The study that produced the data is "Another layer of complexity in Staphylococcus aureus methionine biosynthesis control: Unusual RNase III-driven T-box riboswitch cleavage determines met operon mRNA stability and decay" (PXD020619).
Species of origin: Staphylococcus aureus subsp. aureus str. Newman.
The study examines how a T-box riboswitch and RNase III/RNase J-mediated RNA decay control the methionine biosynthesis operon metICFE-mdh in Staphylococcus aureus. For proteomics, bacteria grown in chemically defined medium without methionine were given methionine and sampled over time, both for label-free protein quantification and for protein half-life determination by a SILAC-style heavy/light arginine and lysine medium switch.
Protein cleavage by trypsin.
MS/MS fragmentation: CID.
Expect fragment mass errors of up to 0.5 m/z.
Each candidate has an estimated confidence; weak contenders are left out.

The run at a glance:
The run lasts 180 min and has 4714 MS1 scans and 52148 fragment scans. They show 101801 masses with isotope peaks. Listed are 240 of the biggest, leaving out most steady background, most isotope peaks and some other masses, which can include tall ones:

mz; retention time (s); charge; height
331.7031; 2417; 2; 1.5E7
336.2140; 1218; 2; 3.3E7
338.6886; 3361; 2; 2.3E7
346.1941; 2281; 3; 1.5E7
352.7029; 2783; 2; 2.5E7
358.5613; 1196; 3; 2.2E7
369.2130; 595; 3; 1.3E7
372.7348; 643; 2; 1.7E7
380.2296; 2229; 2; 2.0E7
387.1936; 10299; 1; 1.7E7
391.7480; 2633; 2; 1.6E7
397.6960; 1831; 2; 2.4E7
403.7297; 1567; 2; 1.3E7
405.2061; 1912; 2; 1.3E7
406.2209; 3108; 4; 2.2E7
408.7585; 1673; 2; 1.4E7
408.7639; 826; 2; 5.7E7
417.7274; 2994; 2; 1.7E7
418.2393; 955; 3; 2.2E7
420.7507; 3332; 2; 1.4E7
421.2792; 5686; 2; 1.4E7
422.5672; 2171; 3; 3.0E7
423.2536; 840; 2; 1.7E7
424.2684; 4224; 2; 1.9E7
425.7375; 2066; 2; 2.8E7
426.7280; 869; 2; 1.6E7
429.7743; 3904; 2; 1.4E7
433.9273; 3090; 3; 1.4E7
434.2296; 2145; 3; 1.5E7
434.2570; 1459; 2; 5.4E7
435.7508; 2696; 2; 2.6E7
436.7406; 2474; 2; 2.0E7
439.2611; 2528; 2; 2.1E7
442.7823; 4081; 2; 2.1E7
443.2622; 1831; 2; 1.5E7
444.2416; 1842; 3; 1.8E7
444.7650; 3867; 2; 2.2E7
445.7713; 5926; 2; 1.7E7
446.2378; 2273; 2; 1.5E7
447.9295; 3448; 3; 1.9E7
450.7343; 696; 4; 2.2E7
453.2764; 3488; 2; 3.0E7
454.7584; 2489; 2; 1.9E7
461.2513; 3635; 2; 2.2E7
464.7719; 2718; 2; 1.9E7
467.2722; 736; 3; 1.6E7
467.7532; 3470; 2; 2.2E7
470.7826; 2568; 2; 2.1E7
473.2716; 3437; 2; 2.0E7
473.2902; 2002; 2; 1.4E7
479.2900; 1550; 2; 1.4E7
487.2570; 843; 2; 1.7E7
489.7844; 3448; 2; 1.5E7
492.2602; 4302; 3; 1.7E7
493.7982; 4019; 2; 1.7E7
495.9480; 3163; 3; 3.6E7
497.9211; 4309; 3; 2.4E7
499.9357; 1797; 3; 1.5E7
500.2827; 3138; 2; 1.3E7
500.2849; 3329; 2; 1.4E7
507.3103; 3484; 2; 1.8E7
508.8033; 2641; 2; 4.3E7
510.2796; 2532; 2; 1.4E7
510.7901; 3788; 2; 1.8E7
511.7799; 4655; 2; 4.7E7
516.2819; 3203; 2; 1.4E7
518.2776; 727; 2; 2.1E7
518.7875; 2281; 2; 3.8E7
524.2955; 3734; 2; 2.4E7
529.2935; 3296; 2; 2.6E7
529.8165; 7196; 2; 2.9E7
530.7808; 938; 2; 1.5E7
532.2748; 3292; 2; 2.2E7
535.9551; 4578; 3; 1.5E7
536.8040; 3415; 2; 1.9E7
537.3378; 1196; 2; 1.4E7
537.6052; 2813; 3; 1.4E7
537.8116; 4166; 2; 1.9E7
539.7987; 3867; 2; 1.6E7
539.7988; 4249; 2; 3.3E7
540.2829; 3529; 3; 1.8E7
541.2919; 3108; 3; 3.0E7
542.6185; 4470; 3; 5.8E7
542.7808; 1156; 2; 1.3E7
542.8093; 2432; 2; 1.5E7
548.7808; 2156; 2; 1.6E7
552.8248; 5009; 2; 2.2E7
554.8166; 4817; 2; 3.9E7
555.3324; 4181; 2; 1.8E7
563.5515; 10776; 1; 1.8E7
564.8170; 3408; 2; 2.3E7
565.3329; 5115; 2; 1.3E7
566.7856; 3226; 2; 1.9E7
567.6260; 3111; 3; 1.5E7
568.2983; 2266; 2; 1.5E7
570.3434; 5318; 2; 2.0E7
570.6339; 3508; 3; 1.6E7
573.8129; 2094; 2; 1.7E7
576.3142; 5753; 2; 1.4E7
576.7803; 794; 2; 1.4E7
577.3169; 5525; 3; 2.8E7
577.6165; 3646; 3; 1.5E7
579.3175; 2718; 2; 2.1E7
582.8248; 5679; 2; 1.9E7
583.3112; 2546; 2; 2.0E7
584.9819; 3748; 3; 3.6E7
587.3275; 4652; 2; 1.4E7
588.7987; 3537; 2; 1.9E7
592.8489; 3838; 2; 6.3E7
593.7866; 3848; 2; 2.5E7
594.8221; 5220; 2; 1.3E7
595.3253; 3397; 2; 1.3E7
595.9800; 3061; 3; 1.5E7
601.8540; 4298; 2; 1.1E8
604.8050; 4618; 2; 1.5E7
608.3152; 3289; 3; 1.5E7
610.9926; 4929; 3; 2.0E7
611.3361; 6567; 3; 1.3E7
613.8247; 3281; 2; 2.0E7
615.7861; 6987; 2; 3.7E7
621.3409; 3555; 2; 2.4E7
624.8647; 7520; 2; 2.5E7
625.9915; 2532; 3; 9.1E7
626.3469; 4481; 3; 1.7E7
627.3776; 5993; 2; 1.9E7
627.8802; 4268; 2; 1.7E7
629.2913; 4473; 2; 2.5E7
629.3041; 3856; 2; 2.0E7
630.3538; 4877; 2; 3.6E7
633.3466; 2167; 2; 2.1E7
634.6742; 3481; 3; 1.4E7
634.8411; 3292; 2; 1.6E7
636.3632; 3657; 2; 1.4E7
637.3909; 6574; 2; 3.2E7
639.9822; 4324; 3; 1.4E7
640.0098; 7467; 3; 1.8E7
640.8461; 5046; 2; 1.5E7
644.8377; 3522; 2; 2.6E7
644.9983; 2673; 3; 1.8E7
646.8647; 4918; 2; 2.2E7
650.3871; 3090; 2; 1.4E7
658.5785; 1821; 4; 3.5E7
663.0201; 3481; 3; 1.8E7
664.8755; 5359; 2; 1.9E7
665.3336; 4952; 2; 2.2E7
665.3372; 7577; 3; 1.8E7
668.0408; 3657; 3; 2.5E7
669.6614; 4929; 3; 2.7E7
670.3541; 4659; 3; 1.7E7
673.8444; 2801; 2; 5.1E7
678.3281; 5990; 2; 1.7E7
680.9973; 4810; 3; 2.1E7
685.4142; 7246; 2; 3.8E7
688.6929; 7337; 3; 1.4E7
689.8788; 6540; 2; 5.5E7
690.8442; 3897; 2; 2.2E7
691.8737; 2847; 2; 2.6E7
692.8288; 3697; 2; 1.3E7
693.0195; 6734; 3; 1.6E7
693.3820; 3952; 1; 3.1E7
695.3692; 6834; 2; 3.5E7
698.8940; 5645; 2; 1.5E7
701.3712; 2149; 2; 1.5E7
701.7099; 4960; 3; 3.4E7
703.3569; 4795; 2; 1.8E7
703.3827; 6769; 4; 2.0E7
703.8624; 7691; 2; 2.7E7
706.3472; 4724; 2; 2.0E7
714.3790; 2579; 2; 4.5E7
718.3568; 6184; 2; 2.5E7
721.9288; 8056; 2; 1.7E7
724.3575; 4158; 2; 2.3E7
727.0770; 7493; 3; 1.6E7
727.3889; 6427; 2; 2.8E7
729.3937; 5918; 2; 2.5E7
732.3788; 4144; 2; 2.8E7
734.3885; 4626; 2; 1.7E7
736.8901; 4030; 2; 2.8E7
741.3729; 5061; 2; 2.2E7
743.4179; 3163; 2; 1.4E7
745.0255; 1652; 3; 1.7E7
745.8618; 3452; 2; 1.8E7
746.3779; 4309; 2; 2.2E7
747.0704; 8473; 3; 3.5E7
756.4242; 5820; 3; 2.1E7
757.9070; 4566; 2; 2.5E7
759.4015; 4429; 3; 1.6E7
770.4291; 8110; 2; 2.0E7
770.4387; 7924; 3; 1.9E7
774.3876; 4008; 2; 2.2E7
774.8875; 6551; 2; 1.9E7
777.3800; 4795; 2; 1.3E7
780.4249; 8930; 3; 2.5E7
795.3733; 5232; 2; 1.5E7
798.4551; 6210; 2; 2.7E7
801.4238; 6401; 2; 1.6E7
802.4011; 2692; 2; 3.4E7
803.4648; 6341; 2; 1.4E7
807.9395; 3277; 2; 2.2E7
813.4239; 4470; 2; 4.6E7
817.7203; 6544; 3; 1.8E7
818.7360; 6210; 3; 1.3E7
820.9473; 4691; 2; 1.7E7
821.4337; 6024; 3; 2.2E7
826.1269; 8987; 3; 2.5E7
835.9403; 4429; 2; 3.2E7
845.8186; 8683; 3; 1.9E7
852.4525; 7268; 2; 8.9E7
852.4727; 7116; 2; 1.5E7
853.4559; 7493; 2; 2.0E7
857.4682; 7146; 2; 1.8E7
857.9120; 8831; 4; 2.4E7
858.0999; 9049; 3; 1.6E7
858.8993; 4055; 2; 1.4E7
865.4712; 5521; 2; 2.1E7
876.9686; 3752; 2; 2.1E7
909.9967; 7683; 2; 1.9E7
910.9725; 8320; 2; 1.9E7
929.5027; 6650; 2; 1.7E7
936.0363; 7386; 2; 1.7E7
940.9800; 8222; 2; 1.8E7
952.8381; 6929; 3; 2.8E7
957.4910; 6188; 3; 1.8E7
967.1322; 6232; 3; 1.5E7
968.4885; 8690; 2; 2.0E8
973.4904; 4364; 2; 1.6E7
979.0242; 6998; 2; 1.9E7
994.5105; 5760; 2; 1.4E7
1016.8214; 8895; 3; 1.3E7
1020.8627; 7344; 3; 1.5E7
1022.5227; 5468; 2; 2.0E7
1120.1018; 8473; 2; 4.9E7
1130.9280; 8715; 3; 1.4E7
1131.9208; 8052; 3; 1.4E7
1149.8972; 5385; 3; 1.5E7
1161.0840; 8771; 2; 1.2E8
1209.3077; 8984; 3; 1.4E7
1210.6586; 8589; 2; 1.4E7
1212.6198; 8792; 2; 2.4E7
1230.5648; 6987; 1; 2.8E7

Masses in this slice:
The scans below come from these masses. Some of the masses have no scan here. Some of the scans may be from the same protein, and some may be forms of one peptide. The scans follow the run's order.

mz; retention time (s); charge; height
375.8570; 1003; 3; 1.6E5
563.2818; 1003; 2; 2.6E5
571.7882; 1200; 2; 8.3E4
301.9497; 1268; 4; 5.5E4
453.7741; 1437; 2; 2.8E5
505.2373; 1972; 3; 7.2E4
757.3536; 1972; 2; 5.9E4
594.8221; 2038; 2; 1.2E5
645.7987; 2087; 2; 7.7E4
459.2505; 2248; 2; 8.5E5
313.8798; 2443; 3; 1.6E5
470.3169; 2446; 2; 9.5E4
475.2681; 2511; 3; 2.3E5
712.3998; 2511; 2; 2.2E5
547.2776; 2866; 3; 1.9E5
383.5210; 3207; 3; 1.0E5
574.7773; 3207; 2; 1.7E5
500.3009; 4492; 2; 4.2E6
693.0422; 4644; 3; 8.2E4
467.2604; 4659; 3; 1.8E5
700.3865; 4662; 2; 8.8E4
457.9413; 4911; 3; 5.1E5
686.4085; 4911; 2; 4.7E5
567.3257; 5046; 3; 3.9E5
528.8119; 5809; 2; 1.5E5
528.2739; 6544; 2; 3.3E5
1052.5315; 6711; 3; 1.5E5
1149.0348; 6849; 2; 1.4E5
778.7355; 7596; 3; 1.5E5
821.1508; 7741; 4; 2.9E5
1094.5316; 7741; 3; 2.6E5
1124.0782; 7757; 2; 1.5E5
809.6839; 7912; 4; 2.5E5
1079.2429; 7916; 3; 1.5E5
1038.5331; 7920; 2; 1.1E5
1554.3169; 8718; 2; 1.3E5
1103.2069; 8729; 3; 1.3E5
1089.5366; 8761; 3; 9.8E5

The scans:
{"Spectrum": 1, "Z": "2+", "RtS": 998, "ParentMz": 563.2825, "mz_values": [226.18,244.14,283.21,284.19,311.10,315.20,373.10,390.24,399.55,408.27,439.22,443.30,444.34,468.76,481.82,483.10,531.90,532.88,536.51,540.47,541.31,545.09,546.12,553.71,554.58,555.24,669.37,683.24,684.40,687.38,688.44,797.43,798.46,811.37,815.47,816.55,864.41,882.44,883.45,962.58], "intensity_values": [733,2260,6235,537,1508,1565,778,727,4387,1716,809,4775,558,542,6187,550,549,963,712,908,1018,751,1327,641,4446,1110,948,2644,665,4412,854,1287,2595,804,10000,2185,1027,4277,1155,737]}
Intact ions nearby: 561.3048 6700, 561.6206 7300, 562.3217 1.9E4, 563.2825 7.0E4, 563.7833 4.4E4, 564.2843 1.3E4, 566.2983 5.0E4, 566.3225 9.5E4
Candidate: YFQEDKAPK (0.99)
From: Inosine-5'-monophosphate dehydrogenase (guaB, P65169)
Identified fragments: 226.18 [y2-H2O] | 244.14 [y2] | 283.21 [a2] | 311.10 [b2] | 315.20 [y3] | 408.27 [y7^2] | 439.22 [b3] | 443.30 [y4] | 444.34 [y4 isotope] | 481.82 [y8^2] | 541.31 [y5-NH3] | 554.58 [p-H2O^2] | 555.24 [p-NH3^2] | 669.37 [y6-H2O] | 683.24 [b5] | 684.40 [b5 isotope] | 687.38 [y6] | 688.44 [y6 isotope] | 797.43 [y7-H2O] | 798.46 [y7-NH3] | 811.37 [b6] | 815.47 [y7] | 816.55 [y7 isotope] | 864.41 [b7-H2O] | 882.44 [b7] | 883.45 [b7 isotope] | 962.58 [y8]

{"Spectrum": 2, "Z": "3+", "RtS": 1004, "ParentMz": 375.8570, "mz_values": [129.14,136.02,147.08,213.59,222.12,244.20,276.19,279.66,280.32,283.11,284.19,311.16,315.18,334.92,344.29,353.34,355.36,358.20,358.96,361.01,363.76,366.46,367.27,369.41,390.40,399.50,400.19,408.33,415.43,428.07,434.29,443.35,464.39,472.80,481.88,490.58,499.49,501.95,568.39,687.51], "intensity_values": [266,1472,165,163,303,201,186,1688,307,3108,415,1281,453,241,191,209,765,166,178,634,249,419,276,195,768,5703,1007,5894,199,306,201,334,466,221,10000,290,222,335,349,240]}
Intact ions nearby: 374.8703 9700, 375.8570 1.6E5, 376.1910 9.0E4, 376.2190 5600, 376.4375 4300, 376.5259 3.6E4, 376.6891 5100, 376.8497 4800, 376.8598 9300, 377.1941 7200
The same neutral mass as scan 1, in a different charge state and at about the same time. Recurring here: scan 1's b2, y2, y3, y4, y6, y7^2 and y8^2.
Candidate: YFQEDKAPK (0.99)
From: Inosine-5'-monophosphate dehydrogenase (guaB, P65169)
Identified fragments: 129.14 [y1-H2O] | 136.02 [imm. Y] | 222.12 [y4^2] | 244.20 [y2] | 279.66 [y5^2] | 283.11 [a2] | 311.16 [b2] | 315.18 [y3] | 399.50 [y7-H2O^2] | 400.19 [y7-NH3^2] | 408.33 [y7^2] | 443.35 [y4] | 481.88 [y8^2] | 568.39 [b4] | 687.51 [y6]

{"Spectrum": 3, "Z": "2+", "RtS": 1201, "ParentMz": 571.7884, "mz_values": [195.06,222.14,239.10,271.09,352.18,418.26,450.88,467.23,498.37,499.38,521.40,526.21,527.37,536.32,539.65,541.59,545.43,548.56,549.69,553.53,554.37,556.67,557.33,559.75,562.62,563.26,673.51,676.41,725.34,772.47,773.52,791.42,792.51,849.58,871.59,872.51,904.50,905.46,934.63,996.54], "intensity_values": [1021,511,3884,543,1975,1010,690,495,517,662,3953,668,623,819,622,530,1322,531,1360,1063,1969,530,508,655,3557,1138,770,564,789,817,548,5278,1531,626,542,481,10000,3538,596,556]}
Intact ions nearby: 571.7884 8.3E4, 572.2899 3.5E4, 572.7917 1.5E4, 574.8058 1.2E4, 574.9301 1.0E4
Candidate: THIDEETGIK (0.70) / THIDEETGLK (0.30)
Mass alone cannot separate the I and L versions.
From: Alpha-acetolactate synthase (alsS, A0A0H3KI69)
Identified fragments (best match): 222.14 [b2-NH3] | 239.10 [b2] | 352.18 [b3] | 418.26 [y4] | 467.23 [b4] | 521.40 [y9^2] | 562.62 [p-H2O^2] | 676.41 [y6] | 725.34 [b6] | 791.42 [y7] | 792.51 [y7 isotope] | 904.50 [y8] | 905.46 [y8 isotope] | 996.54 [b9]

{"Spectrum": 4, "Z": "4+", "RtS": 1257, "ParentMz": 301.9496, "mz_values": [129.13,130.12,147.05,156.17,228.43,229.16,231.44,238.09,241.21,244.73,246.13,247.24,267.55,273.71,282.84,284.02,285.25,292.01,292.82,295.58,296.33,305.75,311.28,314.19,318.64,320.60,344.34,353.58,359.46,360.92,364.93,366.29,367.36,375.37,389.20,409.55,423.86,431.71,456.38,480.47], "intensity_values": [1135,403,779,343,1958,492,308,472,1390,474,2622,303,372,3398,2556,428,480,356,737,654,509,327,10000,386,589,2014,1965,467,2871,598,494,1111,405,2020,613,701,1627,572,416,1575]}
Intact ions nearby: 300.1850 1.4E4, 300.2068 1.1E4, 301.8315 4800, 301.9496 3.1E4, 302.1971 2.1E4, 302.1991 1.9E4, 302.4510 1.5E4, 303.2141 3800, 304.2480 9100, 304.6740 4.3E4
Candidate: HKIEKLPLVK (0.99)
From: Inosine-5'-monophosphate dehydrogenase (guaB, P65169)
Identified fragments: 129.13 [y1-H2O] | 147.05 [y1] | 238.09 [a2] | 246.13 [y2] | 320.60 [b8^3] | 359.46 [y3] | 366.29 [b6-H2O^2] | 375.37 [b6^2] | 423.86 [b7^2] | 456.38 [y4] | 480.47 [b8^2]

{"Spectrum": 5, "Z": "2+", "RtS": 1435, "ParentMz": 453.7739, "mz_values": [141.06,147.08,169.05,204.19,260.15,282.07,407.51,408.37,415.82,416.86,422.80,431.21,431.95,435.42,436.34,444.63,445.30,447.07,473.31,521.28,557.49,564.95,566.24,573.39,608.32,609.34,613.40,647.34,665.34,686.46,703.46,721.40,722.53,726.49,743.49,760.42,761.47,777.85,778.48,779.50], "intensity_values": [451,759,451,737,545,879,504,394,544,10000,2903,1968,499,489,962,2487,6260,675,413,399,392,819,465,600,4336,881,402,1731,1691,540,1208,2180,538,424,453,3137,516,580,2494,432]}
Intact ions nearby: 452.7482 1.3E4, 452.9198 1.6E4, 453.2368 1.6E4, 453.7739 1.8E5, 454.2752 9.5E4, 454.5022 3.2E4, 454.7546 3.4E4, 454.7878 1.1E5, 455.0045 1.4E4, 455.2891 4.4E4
Candidate: [Carbamidomethyl]-KLSNFLK (0.55) / K[Carbamidomethyl]LSNFLK (0.15)
Too few site-determining ions to place the modification firmly.
From: Polyribonucleotide nucleotidyltransferase (NWMN_0470, A0A0H3K746), if the peptide is right
Identified fragments (best match): 147.08 [y1] | 260.15 [y2] | 282.07 [b2-NH3] | 444.63 [p-H2O^2] | 521.28 [y4] | 608.32 [y5] | 609.34 [y5 isotope] | 647.34 [b5] | 703.46 [y6-H2O] | 721.40 [y6] | 722.53 [y6 isotope] | 743.49 [b6-NH3] | 760.42 [b6] | 761.47 [b6 isotope]

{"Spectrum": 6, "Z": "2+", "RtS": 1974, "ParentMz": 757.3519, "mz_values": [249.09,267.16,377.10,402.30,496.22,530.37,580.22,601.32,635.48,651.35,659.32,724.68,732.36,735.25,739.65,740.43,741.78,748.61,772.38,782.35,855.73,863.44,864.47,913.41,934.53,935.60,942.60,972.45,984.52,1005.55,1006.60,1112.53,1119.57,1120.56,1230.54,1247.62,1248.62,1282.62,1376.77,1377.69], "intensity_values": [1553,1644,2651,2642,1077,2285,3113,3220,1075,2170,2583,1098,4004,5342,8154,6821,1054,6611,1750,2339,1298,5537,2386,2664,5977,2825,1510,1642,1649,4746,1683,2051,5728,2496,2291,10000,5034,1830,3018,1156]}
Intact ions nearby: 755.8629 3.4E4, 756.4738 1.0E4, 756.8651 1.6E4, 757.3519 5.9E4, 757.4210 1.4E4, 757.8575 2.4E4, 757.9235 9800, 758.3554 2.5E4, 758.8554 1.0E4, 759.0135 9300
Candidate: HEQNAAMMAQGIGR (0.99)
From: Alpha-acetolactate synthase (alsS, A0A0H3KI69)
Identified fragments: 249.09 [b2-H2O] | 267.16 [b2] | 377.10 [b3-H2O] | 402.30 [y4] | 530.37 [y5] | 580.22 [b5] | 601.32 [y6] | 651.35 [b6] | 732.36 [y7] | 748.61 [p-H2O^2] | 782.35 [b7] | 863.44 [y8] | 864.47 [y8 isotope] | 913.41 [b8] | 934.53 [y9] | 935.60 [y9 isotope] | 984.52 [b9] | 1005.55 [y10] | 1006.60 [y10 isotope] | 1112.53 [b10] | 1119.57 [y11] | 1120.56 [y11 isotope] | 1230.54 [y12-NH3] | 1247.62 [y12] | 1248.62 [y12 isotope] | 1282.62 [b12] | 1376.77 [y13] | 1377.69 [y13 isotope]

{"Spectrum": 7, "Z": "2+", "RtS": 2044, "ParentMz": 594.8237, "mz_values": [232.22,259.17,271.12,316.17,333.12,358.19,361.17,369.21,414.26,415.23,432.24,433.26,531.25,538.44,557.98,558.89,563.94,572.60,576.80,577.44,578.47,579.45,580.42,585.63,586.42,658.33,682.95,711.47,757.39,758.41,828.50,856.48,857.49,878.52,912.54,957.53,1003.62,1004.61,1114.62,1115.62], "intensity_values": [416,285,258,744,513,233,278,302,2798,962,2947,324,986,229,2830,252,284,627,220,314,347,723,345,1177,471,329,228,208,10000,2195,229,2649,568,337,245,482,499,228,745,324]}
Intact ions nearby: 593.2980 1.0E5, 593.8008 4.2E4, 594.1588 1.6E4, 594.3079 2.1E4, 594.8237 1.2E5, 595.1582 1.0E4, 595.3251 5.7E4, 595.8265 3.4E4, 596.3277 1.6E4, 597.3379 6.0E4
Candidate: [Carbamidomethyl]-KFVPEGIEGR (0.55) / K[Carbamidomethyl]FVPEGIEGR (0.30)
Too few site-determining ions to place the modification firmly.
From: Inosine-5'-monophosphate dehydrogenase (guaB, P65169)
Identified fragments (best match): 232.22 [y2] | 316.17 [b2-NH3] | 333.12 [b2] | 361.17 [y3] | 414.26 [b3-H2O] | 432.24 [b3] | 433.26 [b3 isotope] | 531.25 [y5] | 585.63 [p-H2O^2] | 658.33 [b5] | 757.39 [y7] | 758.41 [y7 isotope] | 828.50 [b7] | 856.48 [y8] | 857.49 [y8 isotope] | 957.53 [b8] | 1003.62 [y9] | 1004.61 [y9 isotope]

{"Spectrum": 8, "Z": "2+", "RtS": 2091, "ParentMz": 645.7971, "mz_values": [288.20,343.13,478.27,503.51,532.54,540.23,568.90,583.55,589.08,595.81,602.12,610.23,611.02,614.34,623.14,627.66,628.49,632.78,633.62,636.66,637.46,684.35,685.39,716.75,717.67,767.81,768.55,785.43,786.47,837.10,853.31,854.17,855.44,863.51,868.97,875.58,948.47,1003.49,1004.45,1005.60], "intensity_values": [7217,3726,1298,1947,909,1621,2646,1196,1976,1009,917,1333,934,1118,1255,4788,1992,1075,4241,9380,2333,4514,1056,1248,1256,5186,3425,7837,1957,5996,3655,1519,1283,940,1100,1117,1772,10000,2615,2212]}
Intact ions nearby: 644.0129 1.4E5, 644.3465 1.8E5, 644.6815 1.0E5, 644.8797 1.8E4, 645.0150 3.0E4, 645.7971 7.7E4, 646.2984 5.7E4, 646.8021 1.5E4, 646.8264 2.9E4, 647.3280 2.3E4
Candidate: [Delta:H(2)C(2)]-AGMGYTGSHDLR (0.75)
From: Inosine-5'-monophosphate dehydrogenase (guaB, P65169), if the peptide is right
Identified fragments: 288.20 [y2] | 343.13 [b4] | 478.27 [a5] | 503.51 [y9^2] | 540.23 [y4] | 568.90 [y10^2] | 610.23 [y5-NH3] | 636.66 [p-H2O^2] | 684.35 [y6] | 685.39 [y6 isotope] | 785.43 [y7] | 786.47 [y7 isotope] | 948.47 [y8] | 1003.49 [b10] | 1004.45 [b10 isotope]

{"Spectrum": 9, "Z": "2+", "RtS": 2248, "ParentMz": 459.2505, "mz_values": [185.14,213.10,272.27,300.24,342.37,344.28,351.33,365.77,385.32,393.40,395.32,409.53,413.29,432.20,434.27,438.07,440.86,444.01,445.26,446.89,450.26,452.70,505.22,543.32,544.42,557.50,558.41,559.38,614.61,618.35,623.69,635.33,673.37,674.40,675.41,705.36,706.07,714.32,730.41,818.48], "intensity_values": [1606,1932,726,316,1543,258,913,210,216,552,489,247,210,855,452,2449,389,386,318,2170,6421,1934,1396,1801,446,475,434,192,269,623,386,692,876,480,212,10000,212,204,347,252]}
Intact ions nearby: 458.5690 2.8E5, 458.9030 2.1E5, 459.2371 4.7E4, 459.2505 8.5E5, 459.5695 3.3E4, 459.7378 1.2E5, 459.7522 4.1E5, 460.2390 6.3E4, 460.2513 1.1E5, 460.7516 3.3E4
Candidate: VLSIADDGK (0.99)
From: Polyribonucleotide nucleotidyltransferase (NWMN_0470, A0A0H3K746)
Identified fragments: 185.14 [a2] | 213.10 [b2] | 272.27 [a3] | 300.24 [b3] | 385.32 [a4] | 395.32 [b4-H2O] | 413.29 [b4] | 434.27 [y4] | 450.26 [p-H2O^2] | 505.22 [y5] | 618.35 [y6] | 705.36 [y7] | 714.32 [b7] | 818.48 [y8]

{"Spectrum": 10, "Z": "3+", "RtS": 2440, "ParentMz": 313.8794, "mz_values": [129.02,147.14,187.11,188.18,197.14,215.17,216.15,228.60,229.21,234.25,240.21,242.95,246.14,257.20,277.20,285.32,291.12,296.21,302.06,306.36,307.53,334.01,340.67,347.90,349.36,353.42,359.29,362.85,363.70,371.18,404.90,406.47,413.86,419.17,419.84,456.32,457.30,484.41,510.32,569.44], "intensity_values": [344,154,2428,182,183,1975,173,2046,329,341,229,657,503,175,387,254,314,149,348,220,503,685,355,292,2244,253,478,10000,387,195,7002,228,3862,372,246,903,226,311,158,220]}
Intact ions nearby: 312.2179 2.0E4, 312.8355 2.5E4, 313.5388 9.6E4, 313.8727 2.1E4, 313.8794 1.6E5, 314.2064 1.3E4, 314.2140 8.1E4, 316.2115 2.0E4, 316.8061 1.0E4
Relative to scan 4, the neutral mass is about 265.15 Da lighter. Shared peaks include that scan's y1, y2, y3 and y4. Shifted by that mass, divided by the ion's charge: scan 4's b8^2 to 347.90 (b6^2 here).
Candidate: IEKLPLVK (0.99)
From: Inosine-5'-monophosphate dehydrogenase (guaB, P65169)
Identified fragments: 147.14 [y1] | 215.17 [a2] | 228.60 [y4^2] | 246.14 [y2] | 285.32 [y5^2] | 347.90 [b6^2] | 349.36 [y6^2] | 359.29 [y3] | 371.18 [b3] | 404.90 [y7-H2O^2] | 413.86 [y7^2] | 456.32 [y4] | 457.30 [y4 isotope] | 484.41 [b4] | 569.44 [y5]

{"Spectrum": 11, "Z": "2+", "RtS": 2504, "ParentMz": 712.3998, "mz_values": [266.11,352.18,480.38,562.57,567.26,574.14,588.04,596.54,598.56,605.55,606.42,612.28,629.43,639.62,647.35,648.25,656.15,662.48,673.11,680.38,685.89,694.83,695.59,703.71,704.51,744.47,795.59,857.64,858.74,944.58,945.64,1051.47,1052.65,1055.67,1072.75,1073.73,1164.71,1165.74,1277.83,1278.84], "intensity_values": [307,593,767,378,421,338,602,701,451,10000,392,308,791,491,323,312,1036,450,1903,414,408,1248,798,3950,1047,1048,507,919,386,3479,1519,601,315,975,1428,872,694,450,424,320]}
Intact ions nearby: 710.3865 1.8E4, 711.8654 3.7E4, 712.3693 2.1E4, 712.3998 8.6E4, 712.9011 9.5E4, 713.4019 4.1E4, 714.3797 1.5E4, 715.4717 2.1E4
Candidate: LTHQSIDNAALLK (0.99)
From: Alpha-acetolactate synthase (alsS, A0A0H3KI69)
Identified fragments: 352.18 [b3] | 480.38 [b4] | 567.26 [b5] | 605.55 [y11^2] | 629.43 [y6] | 656.15 [y12^2] | 662.48 [b6-H2O] | 680.38 [b6] | 703.71 [p-H2O^2] | 744.47 [y7] | 795.59 [b7] | 857.64 [y8] | 858.74 [y8 isotope] | 944.58 [y9] | 945.64 [y9 isotope] | 1051.47 [b10] | 1052.65 [b10 isotope] | 1055.67 [y10-NH3] | 1072.75 [y10] | 1073.73 [y10 isotope] | 1164.71 [b11] | 1165.74 [b11 isotope] | 1277.83 [b12] | 1278.84 [b12 isotope]

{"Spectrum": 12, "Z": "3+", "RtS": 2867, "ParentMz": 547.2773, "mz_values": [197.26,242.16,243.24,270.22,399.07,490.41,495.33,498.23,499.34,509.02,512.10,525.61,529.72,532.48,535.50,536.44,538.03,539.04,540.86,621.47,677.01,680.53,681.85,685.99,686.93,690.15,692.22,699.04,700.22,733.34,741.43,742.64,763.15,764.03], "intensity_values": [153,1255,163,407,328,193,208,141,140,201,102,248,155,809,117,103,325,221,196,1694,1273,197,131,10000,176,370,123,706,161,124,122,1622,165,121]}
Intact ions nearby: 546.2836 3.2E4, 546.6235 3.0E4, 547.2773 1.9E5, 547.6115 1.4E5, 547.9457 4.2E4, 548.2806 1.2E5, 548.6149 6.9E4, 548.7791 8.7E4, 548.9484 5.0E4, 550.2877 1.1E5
Candidate: [Carbamidomethyl]-VIEFPNAAKDEHGR (0.80)
From: Inosine-5'-monophosphate dehydrogenase (guaB, P65169), if the peptide is right
Identified fragments: 242.16 [a2] | 270.22 [b2] | 399.07 [b3] | 495.33 [y13^3] | 621.47 [y11^2] | 677.01 [y12-H2O^2] | 685.99 [y12^2] | 742.64 [y13^2]

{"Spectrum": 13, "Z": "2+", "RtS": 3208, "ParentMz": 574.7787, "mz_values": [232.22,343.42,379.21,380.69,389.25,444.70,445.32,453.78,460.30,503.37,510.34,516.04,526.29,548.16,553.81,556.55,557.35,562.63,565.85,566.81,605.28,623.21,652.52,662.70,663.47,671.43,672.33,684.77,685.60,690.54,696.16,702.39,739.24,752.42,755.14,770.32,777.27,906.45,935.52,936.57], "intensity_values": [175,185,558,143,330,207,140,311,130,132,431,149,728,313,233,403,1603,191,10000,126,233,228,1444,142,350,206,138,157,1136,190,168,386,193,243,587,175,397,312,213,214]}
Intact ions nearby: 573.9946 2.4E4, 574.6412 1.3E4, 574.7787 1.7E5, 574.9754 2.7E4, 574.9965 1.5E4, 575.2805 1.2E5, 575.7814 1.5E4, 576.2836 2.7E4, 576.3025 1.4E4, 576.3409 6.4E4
Candidate: ELENHFFGR (0.99)
From: Alpha-acetolactate synthase (alsS, A0A0H3KI69)
Identified fragments: 379.21 [y3] | 389.25 [y6^2] | 444.70 [y7-H2O^2] | 453.78 [y7^2] | 510.34 [y8^2] | 526.29 [y4] | 565.85 [p-H2O^2] | 605.28 [b5-H2O] | 623.21 [b5] | 663.47 [y5] | 752.42 [b6-H2O] | 770.32 [b6] | 777.27 [y6] | 906.45 [y7]

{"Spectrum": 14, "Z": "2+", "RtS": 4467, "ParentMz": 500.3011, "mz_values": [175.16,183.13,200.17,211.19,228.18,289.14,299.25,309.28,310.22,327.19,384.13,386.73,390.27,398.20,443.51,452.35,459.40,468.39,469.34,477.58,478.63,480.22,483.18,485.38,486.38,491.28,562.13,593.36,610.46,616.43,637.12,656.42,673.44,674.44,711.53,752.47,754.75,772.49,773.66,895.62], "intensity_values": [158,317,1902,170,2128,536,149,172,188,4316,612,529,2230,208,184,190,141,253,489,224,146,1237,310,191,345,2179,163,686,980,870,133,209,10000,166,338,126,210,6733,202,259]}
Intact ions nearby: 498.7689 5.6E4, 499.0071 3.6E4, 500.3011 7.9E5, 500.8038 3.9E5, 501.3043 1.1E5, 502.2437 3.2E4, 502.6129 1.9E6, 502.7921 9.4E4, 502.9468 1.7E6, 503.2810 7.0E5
Candidate: NLVGILTNR (0.99)
From: Inosine-5'-monophosphate dehydrogenase (guaB, P65169)
Identified fragments: 175.16 [y1] | 200.17 [a2] | 211.19 [b2-NH3] | 228.18 [b2] | 289.14 [y2] | 299.25 [a3] | 309.28 [b3-H2O] | 310.22 [b3-NH3] | 327.19 [b3] | 384.13 [b4] | 386.73 [y7^2] | 390.27 [y3] | 469.34 [a5] | 480.22 [b5-NH3] | 486.38 [y4-NH3] | 491.28 [p-H2O^2] | 593.36 [b6-NH3] | 610.46 [b6] | 616.43 [y5] | 656.42 [y6-NH3] | 673.44 [y6] | 674.44 [y6 isotope] | 711.53 [b7] | 772.49 [y7] | 773.66 [y7 isotope]

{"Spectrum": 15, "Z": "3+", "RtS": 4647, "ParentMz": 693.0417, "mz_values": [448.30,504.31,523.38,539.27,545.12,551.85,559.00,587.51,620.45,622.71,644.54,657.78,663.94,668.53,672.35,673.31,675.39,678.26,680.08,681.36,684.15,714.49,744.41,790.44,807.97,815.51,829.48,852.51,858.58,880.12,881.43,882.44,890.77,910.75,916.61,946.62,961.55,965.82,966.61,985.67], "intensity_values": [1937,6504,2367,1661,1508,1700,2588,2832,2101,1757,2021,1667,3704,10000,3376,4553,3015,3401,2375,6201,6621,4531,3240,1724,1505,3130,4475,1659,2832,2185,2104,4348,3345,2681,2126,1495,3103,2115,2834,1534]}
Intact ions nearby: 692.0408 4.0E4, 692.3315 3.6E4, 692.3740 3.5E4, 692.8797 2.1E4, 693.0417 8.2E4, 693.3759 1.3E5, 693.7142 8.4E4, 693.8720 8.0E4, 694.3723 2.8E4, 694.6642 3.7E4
Candidate: KTYPEITLVAGNVATAEATK (0.99)
From: Inosine-5'-monophosphate dehydrogenase (guaB, P65169)
Identified fragments: 448.30 [y4] | 523.38 [b9^2] | 559.00 [b10^2] | 587.51 [b11^2] | 620.45 [y6] | 622.71 [y13^2] | 644.54 [b12^2] | 673.31 [y14^2] | 790.44 [y8] | 815.51 [b16^2] | 880.12 [b17^2] | 946.62 [b8] | 961.55 [y10]

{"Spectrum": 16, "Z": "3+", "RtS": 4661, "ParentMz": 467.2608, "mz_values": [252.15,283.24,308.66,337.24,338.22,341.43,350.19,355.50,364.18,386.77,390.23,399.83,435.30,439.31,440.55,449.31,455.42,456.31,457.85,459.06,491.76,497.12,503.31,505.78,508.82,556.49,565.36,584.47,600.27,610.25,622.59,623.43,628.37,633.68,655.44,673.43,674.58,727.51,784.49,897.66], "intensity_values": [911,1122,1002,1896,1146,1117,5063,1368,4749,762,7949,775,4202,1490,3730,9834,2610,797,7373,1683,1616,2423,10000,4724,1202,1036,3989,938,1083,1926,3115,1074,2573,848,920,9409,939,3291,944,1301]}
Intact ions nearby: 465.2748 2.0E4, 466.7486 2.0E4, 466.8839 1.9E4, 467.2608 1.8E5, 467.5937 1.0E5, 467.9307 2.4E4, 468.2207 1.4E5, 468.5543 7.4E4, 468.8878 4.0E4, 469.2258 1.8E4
Against scan 14, this peptide measures about 400.17 Da heavier. The peaks in common include that scan's y3, y6 and y7^2. Shifted by that mass: that scan's b2 to 628.37 (b5 here), b3 to 727.51 (b6 here), b4 to 784.49 (b7 here).
Candidate: EDRNLVGILTNR (0.99)
From: Inosine-5'-monophosphate dehydrogenase (guaB, P65169)
Identified fragments: 252.15 [y4^2] | 337.24 [y6^2] | 364.18 [b6^2] | 386.77 [y7^2] | 390.23 [y3] | 449.31 [b8^2] | 503.31 [y4] | 505.78 [b9^2] | 556.49 [b10^2] | 610.25 [b5-H2O] | 628.37 [b5] | 655.44 [y6-H2O] | 673.43 [y6] | 674.58 [y6 isotope] | 727.51 [b6] | 784.49 [b7] | 897.66 [b8]

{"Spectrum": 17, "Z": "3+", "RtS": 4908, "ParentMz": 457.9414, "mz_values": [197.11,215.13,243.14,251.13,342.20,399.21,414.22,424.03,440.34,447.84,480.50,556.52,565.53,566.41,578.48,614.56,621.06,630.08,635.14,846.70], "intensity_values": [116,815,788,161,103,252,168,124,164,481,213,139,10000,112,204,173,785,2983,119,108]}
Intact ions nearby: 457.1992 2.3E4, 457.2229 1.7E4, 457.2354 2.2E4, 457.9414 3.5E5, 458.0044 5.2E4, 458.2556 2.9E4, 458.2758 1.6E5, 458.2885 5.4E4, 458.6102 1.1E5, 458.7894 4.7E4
Candidate: LEGLITIKDIEK (0.90)
From: Inosine-5'-monophosphate dehydrogenase (guaB, P65169)
Identified fragments: 215.13 [a2] | 243.14 [b2] | 480.50 [y8^2] | 565.53 [y10^2] | 621.06 [y11-H2O^2] | 630.08 [y11^2]

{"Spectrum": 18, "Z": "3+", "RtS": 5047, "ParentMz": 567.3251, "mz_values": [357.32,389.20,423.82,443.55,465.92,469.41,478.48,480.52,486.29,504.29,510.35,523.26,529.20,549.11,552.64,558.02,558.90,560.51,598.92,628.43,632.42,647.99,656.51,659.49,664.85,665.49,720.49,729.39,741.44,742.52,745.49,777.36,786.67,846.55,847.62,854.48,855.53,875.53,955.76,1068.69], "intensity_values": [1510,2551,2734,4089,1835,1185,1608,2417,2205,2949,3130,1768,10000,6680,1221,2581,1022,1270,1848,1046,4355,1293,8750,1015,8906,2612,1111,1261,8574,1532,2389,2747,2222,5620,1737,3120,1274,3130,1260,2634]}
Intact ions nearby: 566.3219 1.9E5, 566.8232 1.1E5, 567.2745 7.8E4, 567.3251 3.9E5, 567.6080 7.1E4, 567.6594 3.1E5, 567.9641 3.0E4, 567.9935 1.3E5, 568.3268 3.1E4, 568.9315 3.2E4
Candidate: DGRLEGLITIKDIEK (0.99)
From: Inosine-5'-monophosphate dehydrogenase (guaB, P65169)
Identified fragments: 389.20 [y3] | 423.82 [y7^2] | 469.41 [b9-H2O^2] | 478.48 [b9^2] | 480.52 [y8^2] | 486.29 [y4-H2O] | 504.29 [y4] | 510.35 [y13^3] | 529.20 [y14^3] | 598.92 [b11^2] | 628.43 [b6] | 632.42 [y5] | 656.51 [b12^2] | 741.44 [b7] | 742.52 [b7 isotope] | 745.49 [y6] | 777.36 [b14^2] | 846.55 [y7] | 847.62 [y7 isotope] | 854.48 [b8] | 855.53 [b8 isotope] | 1068.69 [b10]

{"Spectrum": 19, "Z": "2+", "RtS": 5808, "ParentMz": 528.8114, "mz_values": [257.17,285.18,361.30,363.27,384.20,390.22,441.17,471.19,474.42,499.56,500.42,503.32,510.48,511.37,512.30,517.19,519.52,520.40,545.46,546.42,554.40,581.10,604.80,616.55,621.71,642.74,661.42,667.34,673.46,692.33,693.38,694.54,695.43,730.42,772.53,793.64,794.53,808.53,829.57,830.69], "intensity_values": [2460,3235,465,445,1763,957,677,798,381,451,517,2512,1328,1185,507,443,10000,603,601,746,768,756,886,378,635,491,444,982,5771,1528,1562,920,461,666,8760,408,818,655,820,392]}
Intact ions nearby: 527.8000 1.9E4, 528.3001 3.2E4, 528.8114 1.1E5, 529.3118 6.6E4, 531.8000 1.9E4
Against scan 14, this peptide measures about 57.02 Da heavier. Recurring here: scan 14's y3, y5, y6 and y7. Shifted by that mass: that scan's b2 to 285.18, b3 to 384.20, b4 to 441.17, b6 to 667.34.
Candidate: [Carbamidomethyl]-NLVGILTNR (0.70)
From: Inosine-5'-monophosphate dehydrogenase (guaB, P65169), if the peptide is right
Identified fragments: 257.17 [a2] | 285.18 [b2] | 384.20 [b3] | 390.22 [y3] | 441.17 [b4] | 503.32 [y4] | 519.52 [p-H2O^2] | 554.40 [b5] | 616.55 [y5] | 667.34 [b6] | 673.46 [y6] | 772.53 [y7]

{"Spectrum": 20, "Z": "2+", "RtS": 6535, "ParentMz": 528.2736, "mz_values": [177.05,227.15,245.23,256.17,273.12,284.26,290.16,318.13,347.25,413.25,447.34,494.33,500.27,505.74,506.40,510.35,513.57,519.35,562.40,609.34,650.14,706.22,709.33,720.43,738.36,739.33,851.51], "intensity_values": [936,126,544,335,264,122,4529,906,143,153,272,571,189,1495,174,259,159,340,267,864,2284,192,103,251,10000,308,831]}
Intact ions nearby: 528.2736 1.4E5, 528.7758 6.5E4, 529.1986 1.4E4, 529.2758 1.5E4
Candidate: [Carbamidomethyl]-FIEDFSIK (0.85)
From: Inosine-5'-monophosphate dehydrogenase (guaB, P65169)
Identified fragments: 177.05 [a1] | 290.16 [a2] | 318.13 [b2] | 347.25 [y3] | 447.34 [b3] | 494.33 [y4] | 519.35 [p-H2O^2] | 562.40 [b4] | 609.34 [y5] | 709.33 [b5] | 720.43 [y6-H2O] | 738.36 [y6] | 739.33 [y6 isotope] | 851.51 [y7]

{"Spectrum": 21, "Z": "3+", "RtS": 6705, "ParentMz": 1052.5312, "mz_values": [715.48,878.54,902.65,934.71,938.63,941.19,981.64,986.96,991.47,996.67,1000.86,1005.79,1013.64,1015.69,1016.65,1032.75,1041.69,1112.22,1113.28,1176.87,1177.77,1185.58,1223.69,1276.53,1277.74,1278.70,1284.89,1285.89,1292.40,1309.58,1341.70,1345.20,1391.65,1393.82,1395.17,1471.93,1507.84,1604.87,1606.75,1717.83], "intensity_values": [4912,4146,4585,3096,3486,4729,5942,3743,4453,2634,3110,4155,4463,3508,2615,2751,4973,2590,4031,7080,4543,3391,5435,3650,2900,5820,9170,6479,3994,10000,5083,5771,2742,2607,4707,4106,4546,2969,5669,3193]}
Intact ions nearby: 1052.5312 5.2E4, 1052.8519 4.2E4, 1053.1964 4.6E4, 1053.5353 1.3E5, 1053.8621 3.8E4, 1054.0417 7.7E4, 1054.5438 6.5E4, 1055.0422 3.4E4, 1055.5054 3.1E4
Candidate: TIEMISEKVDEPFIN[Deamidated]QQHLDELEQLR (0.35) / TIEMISEKVDEPFINQ[Deamidated]QHLDELEQLR (0.15) / TIEMISEKVDEPFINQQHLDELEQLR selected as M+1 (0.10) / TIEMISEKVDEPFINQQ[Deamidated]HLDELEQLR (0.05)
From: Alpha-acetolactate synthase (alsS, A0A0H3KI69), if the peptide is right
Identified fragments (best match): 902.65 [y7] | 938.63 [b16^2] | 941.19 [y15^2] | 996.67 [y16-H2O^2] | 1005.79 [y16^2] | 1015.69 [y8] | 1016.65 [y8 isotope] | 1112.22 [y18^2] | 1176.87 [y19^2] | 1284.89 [y21^2] | 1391.65 [y11-NH3] | 1604.87 [a14]

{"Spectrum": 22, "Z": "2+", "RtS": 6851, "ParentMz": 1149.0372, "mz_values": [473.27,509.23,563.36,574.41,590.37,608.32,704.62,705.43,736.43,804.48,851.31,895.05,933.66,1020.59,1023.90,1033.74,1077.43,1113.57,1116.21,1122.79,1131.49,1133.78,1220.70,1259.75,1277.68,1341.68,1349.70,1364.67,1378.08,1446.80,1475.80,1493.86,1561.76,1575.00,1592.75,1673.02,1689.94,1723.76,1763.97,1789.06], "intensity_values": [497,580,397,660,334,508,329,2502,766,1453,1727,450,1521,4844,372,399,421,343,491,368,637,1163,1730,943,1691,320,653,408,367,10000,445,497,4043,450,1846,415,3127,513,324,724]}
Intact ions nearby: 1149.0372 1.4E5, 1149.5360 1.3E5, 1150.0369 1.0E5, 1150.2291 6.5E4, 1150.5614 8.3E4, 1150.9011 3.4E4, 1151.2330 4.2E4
Candidate: YSEEVQDPESLSEVMTNAIR (0.99)
From: Alpha-acetolactate synthase (alsS, A0A0H3KI69)
Identified fragments: 473.27 [y4] | 509.23 [b4] | 574.41 [y5] | 590.37 [b5-H2O] | 608.32 [b5] | 705.43 [y6] | 736.43 [b6] | 804.48 [y7] | 851.31 [b7] | 895.05 [y16^2] | 933.66 [y8] | 1020.59 [y9] | 1077.43 [b9] | 1133.78 [y10] | 1220.70 [y11] | 1259.75 [b11-H2O] | 1277.68 [b11] | 1349.70 [y12] | 1364.67 [b12] | 1446.80 [y13] | 1475.80 [b13-H2O] | 1493.86 [b13] | 1561.76 [y14] | 1592.75 [b14] | 1689.94 [y15] | 1723.76 [b15] | 1789.06 [y16]

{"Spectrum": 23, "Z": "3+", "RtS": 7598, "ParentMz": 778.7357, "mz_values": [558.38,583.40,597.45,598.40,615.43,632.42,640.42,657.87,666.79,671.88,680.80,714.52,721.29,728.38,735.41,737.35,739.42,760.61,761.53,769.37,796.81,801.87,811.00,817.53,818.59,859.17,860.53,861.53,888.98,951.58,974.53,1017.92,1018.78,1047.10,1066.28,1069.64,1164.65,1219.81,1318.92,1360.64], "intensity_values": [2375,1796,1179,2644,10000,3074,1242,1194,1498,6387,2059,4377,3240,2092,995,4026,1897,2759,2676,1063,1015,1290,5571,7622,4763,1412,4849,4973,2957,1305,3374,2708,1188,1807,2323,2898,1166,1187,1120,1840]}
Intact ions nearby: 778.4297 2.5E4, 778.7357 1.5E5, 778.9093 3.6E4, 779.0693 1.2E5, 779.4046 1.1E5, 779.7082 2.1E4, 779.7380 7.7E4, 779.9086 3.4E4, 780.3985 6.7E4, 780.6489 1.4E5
Candidate: no reliable match

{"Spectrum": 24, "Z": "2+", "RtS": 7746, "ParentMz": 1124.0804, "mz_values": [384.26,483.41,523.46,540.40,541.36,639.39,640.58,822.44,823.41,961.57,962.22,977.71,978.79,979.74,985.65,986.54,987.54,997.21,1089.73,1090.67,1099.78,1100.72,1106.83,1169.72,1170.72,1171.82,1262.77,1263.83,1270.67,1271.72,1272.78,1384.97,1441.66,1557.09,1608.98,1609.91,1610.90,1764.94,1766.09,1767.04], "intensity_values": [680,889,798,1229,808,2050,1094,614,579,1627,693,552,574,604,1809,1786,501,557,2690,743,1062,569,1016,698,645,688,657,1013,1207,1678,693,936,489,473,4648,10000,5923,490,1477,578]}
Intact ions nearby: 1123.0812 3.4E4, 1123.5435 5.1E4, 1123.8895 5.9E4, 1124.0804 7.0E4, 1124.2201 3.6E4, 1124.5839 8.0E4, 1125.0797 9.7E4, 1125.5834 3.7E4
Candidate: [Carbamidomethyl]-VVAGVGVPQITAIYDC[Carbamidomethyl]ATEAR (0.40)
From: Inosine-5'-monophosphate dehydrogenase (guaB, P65169), if the peptide is right
Identified fragments: 384.26 [b4] | 483.41 [b5] | 523.46 [b6-NH3] | 540.40 [b6] | 639.39 [b7] | 640.58 [b7 isotope] | 822.44 [y7] | 977.71 [b10] | 985.65 [y8] | 1169.72 [y10] | 1170.72 [y10 isotope] | 1262.77 [b13] | 1270.67 [y11] | 1608.98 [y14] | 1764.94 [y16]

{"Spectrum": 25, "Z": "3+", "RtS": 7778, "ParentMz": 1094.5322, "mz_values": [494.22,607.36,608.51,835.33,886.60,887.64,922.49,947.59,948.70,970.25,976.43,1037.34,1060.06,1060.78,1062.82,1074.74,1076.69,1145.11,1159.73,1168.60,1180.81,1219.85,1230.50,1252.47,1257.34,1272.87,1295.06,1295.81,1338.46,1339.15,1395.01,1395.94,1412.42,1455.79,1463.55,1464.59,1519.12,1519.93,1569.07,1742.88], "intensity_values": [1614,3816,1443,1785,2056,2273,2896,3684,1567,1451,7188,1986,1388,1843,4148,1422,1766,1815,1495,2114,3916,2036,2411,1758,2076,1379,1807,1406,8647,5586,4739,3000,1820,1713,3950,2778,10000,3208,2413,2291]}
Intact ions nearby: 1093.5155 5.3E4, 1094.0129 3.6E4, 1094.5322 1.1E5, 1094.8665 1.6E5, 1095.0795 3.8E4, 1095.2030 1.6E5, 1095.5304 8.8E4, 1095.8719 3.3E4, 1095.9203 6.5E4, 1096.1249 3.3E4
Candidate: SGLVHISEVADNYVENVEEHLSVGDEVDVK (0.90)
From: Polyribonucleotide nucleotidyltransferase (NWMN_0470, A0A0H3K746)
Identified fragments: 494.22 [b5] | 607.36 [b6] | 608.51 [b6 isotope] | 835.33 [y15^2 or b23-H2O^3] | 922.49 [b9] | 947.59 [y9] | 948.70 [y9 isotope] | 1060.78 [y10] | 1145.11 [y20^2] | 1180.81 [y21^2] | 1230.50 [y22^2] | 1295.06 [y23^2] | 1338.46 [y24^2] | 1395.01 [y25^2] | 1455.79 [y13] | 1463.55 [y26^2] | 1519.12 [b28^2]

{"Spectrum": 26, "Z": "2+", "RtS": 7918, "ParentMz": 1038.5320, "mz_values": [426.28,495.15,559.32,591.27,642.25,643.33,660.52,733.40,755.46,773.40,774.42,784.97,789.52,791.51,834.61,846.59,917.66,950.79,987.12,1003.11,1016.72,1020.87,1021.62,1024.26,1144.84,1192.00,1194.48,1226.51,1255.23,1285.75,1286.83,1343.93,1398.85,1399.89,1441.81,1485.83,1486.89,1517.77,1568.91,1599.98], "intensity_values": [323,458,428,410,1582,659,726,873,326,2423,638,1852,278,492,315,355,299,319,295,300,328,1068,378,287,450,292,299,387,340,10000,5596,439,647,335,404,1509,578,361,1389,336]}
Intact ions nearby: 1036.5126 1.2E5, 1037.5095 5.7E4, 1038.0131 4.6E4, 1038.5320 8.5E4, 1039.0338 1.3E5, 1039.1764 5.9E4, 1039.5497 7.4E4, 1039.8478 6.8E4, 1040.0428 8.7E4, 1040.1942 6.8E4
Candidate: N[Deamidated]GASFISIPQDVISSPVESK (0.70)
From: Alpha-acetolactate synthase (alsS, A0A0H3KI69), if the peptide is right
Identified fragments: 559.32 [y5] | 591.27 [b6] | 733.40 [y7] | 773.40 [b8-H2O] | 791.51 [b8] | 846.59 [y8] | 1016.72 [b10] | 1285.75 [y12] | 1286.83 [y12 isotope] | 1343.93 [b13] | 1398.85 [y13] | 1399.89 [y13 isotope] | 1485.83 [y14] | 1486.89 [y14 isotope] | 1517.77 [b15]

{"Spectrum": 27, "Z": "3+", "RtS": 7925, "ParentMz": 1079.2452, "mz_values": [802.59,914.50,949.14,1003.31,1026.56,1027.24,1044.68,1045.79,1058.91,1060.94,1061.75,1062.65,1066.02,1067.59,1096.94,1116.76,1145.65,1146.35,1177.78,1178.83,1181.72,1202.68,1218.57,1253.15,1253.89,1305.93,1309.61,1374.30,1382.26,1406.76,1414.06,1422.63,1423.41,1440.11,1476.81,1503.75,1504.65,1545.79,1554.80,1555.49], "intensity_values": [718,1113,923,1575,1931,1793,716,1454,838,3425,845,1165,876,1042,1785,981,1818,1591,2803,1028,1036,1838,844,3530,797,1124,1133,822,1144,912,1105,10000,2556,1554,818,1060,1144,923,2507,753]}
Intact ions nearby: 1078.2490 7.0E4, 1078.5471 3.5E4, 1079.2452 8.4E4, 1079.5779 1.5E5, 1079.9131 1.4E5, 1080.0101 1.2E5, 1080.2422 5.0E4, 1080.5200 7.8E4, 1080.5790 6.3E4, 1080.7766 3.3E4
Candidate: KTYPEITLVAGNVATAEATKDLFEAGADIVK (0.99)
From: Inosine-5'-monophosphate dehydrogenase (guaB, P65169)
Identified fragments: 802.59 [y8] | 1003.31 [y29^3] | 1044.68 [y10-H2O] | 1045.79 [b9] | 1060.94 [y21^2] | 1062.65 [y10] | 1116.76 [b10] | 1177.78 [y11] | 1178.83 [y11 isotope] | 1253.15 [y25^2] | 1305.93 [y12] | 1406.76 [y13] | 1422.63 [y28^2] | 1545.79 [b30^2 or y30-H2O^2] | 1554.80 [y30^2]

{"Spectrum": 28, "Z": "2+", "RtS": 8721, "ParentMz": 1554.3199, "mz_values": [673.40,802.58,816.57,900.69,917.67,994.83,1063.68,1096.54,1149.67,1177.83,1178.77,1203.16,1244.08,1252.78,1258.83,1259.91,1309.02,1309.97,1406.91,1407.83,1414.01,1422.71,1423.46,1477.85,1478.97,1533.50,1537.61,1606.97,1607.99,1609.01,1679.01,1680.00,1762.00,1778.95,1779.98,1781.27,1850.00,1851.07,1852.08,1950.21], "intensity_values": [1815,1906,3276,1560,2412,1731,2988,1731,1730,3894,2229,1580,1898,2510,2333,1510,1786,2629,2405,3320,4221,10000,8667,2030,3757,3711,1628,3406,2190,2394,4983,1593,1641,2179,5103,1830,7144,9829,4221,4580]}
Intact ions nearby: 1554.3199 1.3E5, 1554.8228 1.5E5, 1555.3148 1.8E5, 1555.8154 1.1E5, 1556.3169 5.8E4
Compared with scan 27, the neutral mass is about 128.09 Da lighter. Recurring here: scan 27's y8, y11, y13, y25^2 and y28^2. Moved by the same mass: that scan's b9 to 917.67 (b8 here).
Candidate: TYPEITLVAGNVATAEATKDLFEAGADIVK (0.90)
From: Inosine-5'-monophosphate dehydrogenase (guaB, P65169)
Identified fragments: 673.40 [y7] | 802.58 [y8] | 917.67 [b8] | 1096.54 [y22^2] | 1177.83 [y11] | 1178.77 [y11 isotope] | 1252.78 [y25^2] | 1258.83 [b12] | 1259.91 [b12 isotope] | 1406.91 [y13] | 1422.71 [y28^2] | 1477.85 [y14] | 1606.97 [y15] | 1607.99 [y15 isotope] | 1762.00 [y17-NH3] | 1778.95 [y17] | 1850.00 [y18] | 1851.07 [y18 isotope]

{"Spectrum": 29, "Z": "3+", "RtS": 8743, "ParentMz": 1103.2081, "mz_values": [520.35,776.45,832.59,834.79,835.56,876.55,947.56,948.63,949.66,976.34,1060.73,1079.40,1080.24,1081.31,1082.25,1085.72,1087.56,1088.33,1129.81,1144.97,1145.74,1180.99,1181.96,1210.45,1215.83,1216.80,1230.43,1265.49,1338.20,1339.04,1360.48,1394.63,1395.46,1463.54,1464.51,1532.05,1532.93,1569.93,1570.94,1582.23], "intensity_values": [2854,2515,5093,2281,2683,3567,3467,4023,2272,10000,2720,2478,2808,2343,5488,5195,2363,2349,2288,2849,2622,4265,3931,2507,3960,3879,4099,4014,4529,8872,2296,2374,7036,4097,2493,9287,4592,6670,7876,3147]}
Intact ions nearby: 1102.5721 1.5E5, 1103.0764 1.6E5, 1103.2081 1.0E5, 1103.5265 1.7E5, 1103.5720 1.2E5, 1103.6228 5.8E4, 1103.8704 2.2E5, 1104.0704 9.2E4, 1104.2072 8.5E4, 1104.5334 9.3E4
Candidate: [Delta:H(2)C(2)]-SGLVHISEVADNYVENVEEHLSVGDEVDVK (0.30)
From: Polyribonucleotide nucleotidyltransferase (NWMN_0470, A0A0H3K746), if the peptide is right
Identified fragments: 520.35 [b5] | 834.79 [y15^2] | 947.56 [y9] | 948.63 [b9] | 949.66 [b9 isotope] | 1060.73 [y10] | 1087.56 [y19^2] | 1144.97 [y20^2] | 1180.99 [y21^2 or b21^2] | 1215.83 [b22-H2O^2] | 1230.43 [y22^2] | 1338.20 [y24^2] | 1360.48 [b25^2] | 1394.63 [y25^2 or b13-NH3] | 1463.54 [y26^2] | 1532.05 [b28^2]

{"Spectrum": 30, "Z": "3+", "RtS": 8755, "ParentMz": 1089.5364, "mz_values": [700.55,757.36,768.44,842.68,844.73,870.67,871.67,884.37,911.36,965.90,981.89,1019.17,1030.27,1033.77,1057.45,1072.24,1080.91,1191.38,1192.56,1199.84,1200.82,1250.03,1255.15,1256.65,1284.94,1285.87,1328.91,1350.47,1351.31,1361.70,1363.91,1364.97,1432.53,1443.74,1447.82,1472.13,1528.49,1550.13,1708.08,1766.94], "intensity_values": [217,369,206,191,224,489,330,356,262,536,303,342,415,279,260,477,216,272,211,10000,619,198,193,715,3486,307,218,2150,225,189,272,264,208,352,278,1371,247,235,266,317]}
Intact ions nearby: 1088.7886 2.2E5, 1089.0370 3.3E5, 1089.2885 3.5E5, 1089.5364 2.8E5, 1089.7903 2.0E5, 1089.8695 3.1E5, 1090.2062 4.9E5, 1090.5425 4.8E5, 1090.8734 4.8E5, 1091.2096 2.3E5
Candidate: no reliable match

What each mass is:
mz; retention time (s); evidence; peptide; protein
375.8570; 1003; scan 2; YFQEDKAPK; guaB
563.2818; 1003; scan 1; YFQEDKAPK; guaB
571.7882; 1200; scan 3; THIDEETGIK (I or L uncertain); alsS
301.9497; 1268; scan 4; HKIEKLPLVK; guaB
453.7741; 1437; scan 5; [Carbamidomethyl]-KLSNFLK (uncertain); Polyribonucleotide nucleotidyltransferase (A0A0H3K746), if the peptide is right
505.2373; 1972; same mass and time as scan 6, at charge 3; HEQNAAMMAQGIGR; alsS
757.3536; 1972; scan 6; HEQNAAMMAQGIGR; alsS
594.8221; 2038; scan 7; [Carbamidomethyl]-KFVPEGIEGR (site uncertain); guaB
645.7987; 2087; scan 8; [Delta:H(2)C(2)]-AGMGYTGSHDLR (uncertain); guaB, if the peptide is right
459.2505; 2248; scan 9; VLSIADDGK; Polyribonucleotide nucleotidyltransferase (A0A0H3K746)
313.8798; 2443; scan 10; IEKLPLVK; guaB
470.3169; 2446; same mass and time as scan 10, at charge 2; IEKLPLVK; guaB
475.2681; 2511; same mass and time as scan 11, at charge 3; LTHQSIDNAALLK; alsS
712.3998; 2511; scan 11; LTHQSIDNAALLK; alsS
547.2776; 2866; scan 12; [Carbamidomethyl]-VIEFPNAAKDEHGR (uncertain); guaB, if the peptide is right
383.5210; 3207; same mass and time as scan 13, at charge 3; ELENHFFGR; alsS
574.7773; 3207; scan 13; ELENHFFGR; alsS
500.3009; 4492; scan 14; NLVGILTNR; guaB
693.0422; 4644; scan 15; KTYPEITLVAGNVATAEATK; guaB
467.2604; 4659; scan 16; EDRNLVGILTNR; guaB
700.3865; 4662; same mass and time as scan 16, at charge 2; EDRNLVGILTNR; guaB
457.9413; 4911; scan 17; LEGLITIKDIEK; guaB
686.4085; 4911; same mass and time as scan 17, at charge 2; LEGLITIKDIEK; guaB
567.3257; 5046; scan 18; DGRLEGLITIKDIEK; guaB
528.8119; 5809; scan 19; [Carbamidomethyl]-NLVGILTNR (uncertain); guaB, if the peptide is right
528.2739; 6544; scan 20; [Carbamidomethyl]-FIEDFSIK; guaB
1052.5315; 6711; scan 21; TIEMISEKVDEPFIN[Deamidated]QQHLDELEQLR (only a guess); alsS, if the peptide is right
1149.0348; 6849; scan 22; YSEEVQDPESLSEVMTNAIR; alsS
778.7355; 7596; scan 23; unknown; -
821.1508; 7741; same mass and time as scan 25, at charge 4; SGLVHISEVADNYVENVEEHLSVGDEVDVK; Polyribonucleotide nucleotidyltransferase (A0A0H3K746)
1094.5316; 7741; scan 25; SGLVHISEVADNYVENVEEHLSVGDEVDVK; Polyribonucleotide nucleotidyltransferase (A0A0H3K746)
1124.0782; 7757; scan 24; [Carbamidomethyl]-VVAGVGVPQITAIYDC[Carbamidomethyl]ATEAR (only a guess); guaB, if the peptide is right
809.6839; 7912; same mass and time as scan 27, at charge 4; KTYPEITLVAGNVATAEATKDLFEAGADIVK; guaB
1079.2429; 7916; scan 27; KTYPEITLVAGNVATAEATKDLFEAGADIVK; guaB
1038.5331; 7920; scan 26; N[Deamidated]GASFISIPQDVISSPVESK (uncertain); alsS, if the peptide is right
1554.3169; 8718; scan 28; TYPEITLVAGNVATAEATKDLFEAGADIVK; guaB
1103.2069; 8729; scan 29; [Delta:H(2)C(2)]-SGLVHISEVADNYVENVEEHLSVGDEVDVK (only a guess); Polyribonucleotide nucleotidyltransferase (A0A0H3K746), if the peptide is right
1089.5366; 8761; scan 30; unknown; -

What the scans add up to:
- Scans 1, 2, 4, 7, 10, 14, 15, 16, 17, 18, 20, 27 and 28: 12 peptides of Inosine-5'-monophosphate dehydrogenase (guaB, P65169). These scans cover residues 130-141, 145-152, 181-205, 268-298 and 404-422 of its 488 residues. Scans 8, 12, 19 and 24 may belong here too.
- Scans 3, 6, 11, 13 and 22: 5 peptides of Alpha-acetolactate synthase (alsS, A0A0H3KI69). These scans cover residues 51-64, 112-124, 129-148, 246-254 and 349-358 of its 554 residues. Scans 21 and 26 may belong here too.
- Scans 9 and 25: 2 peptides of Polyribonucleotide nucleotidyltransferase (NWMN_0470, A0A0H3K746). These scans cover residues 30-68 of its 133 residues. Scans 5 and 29 may belong here too.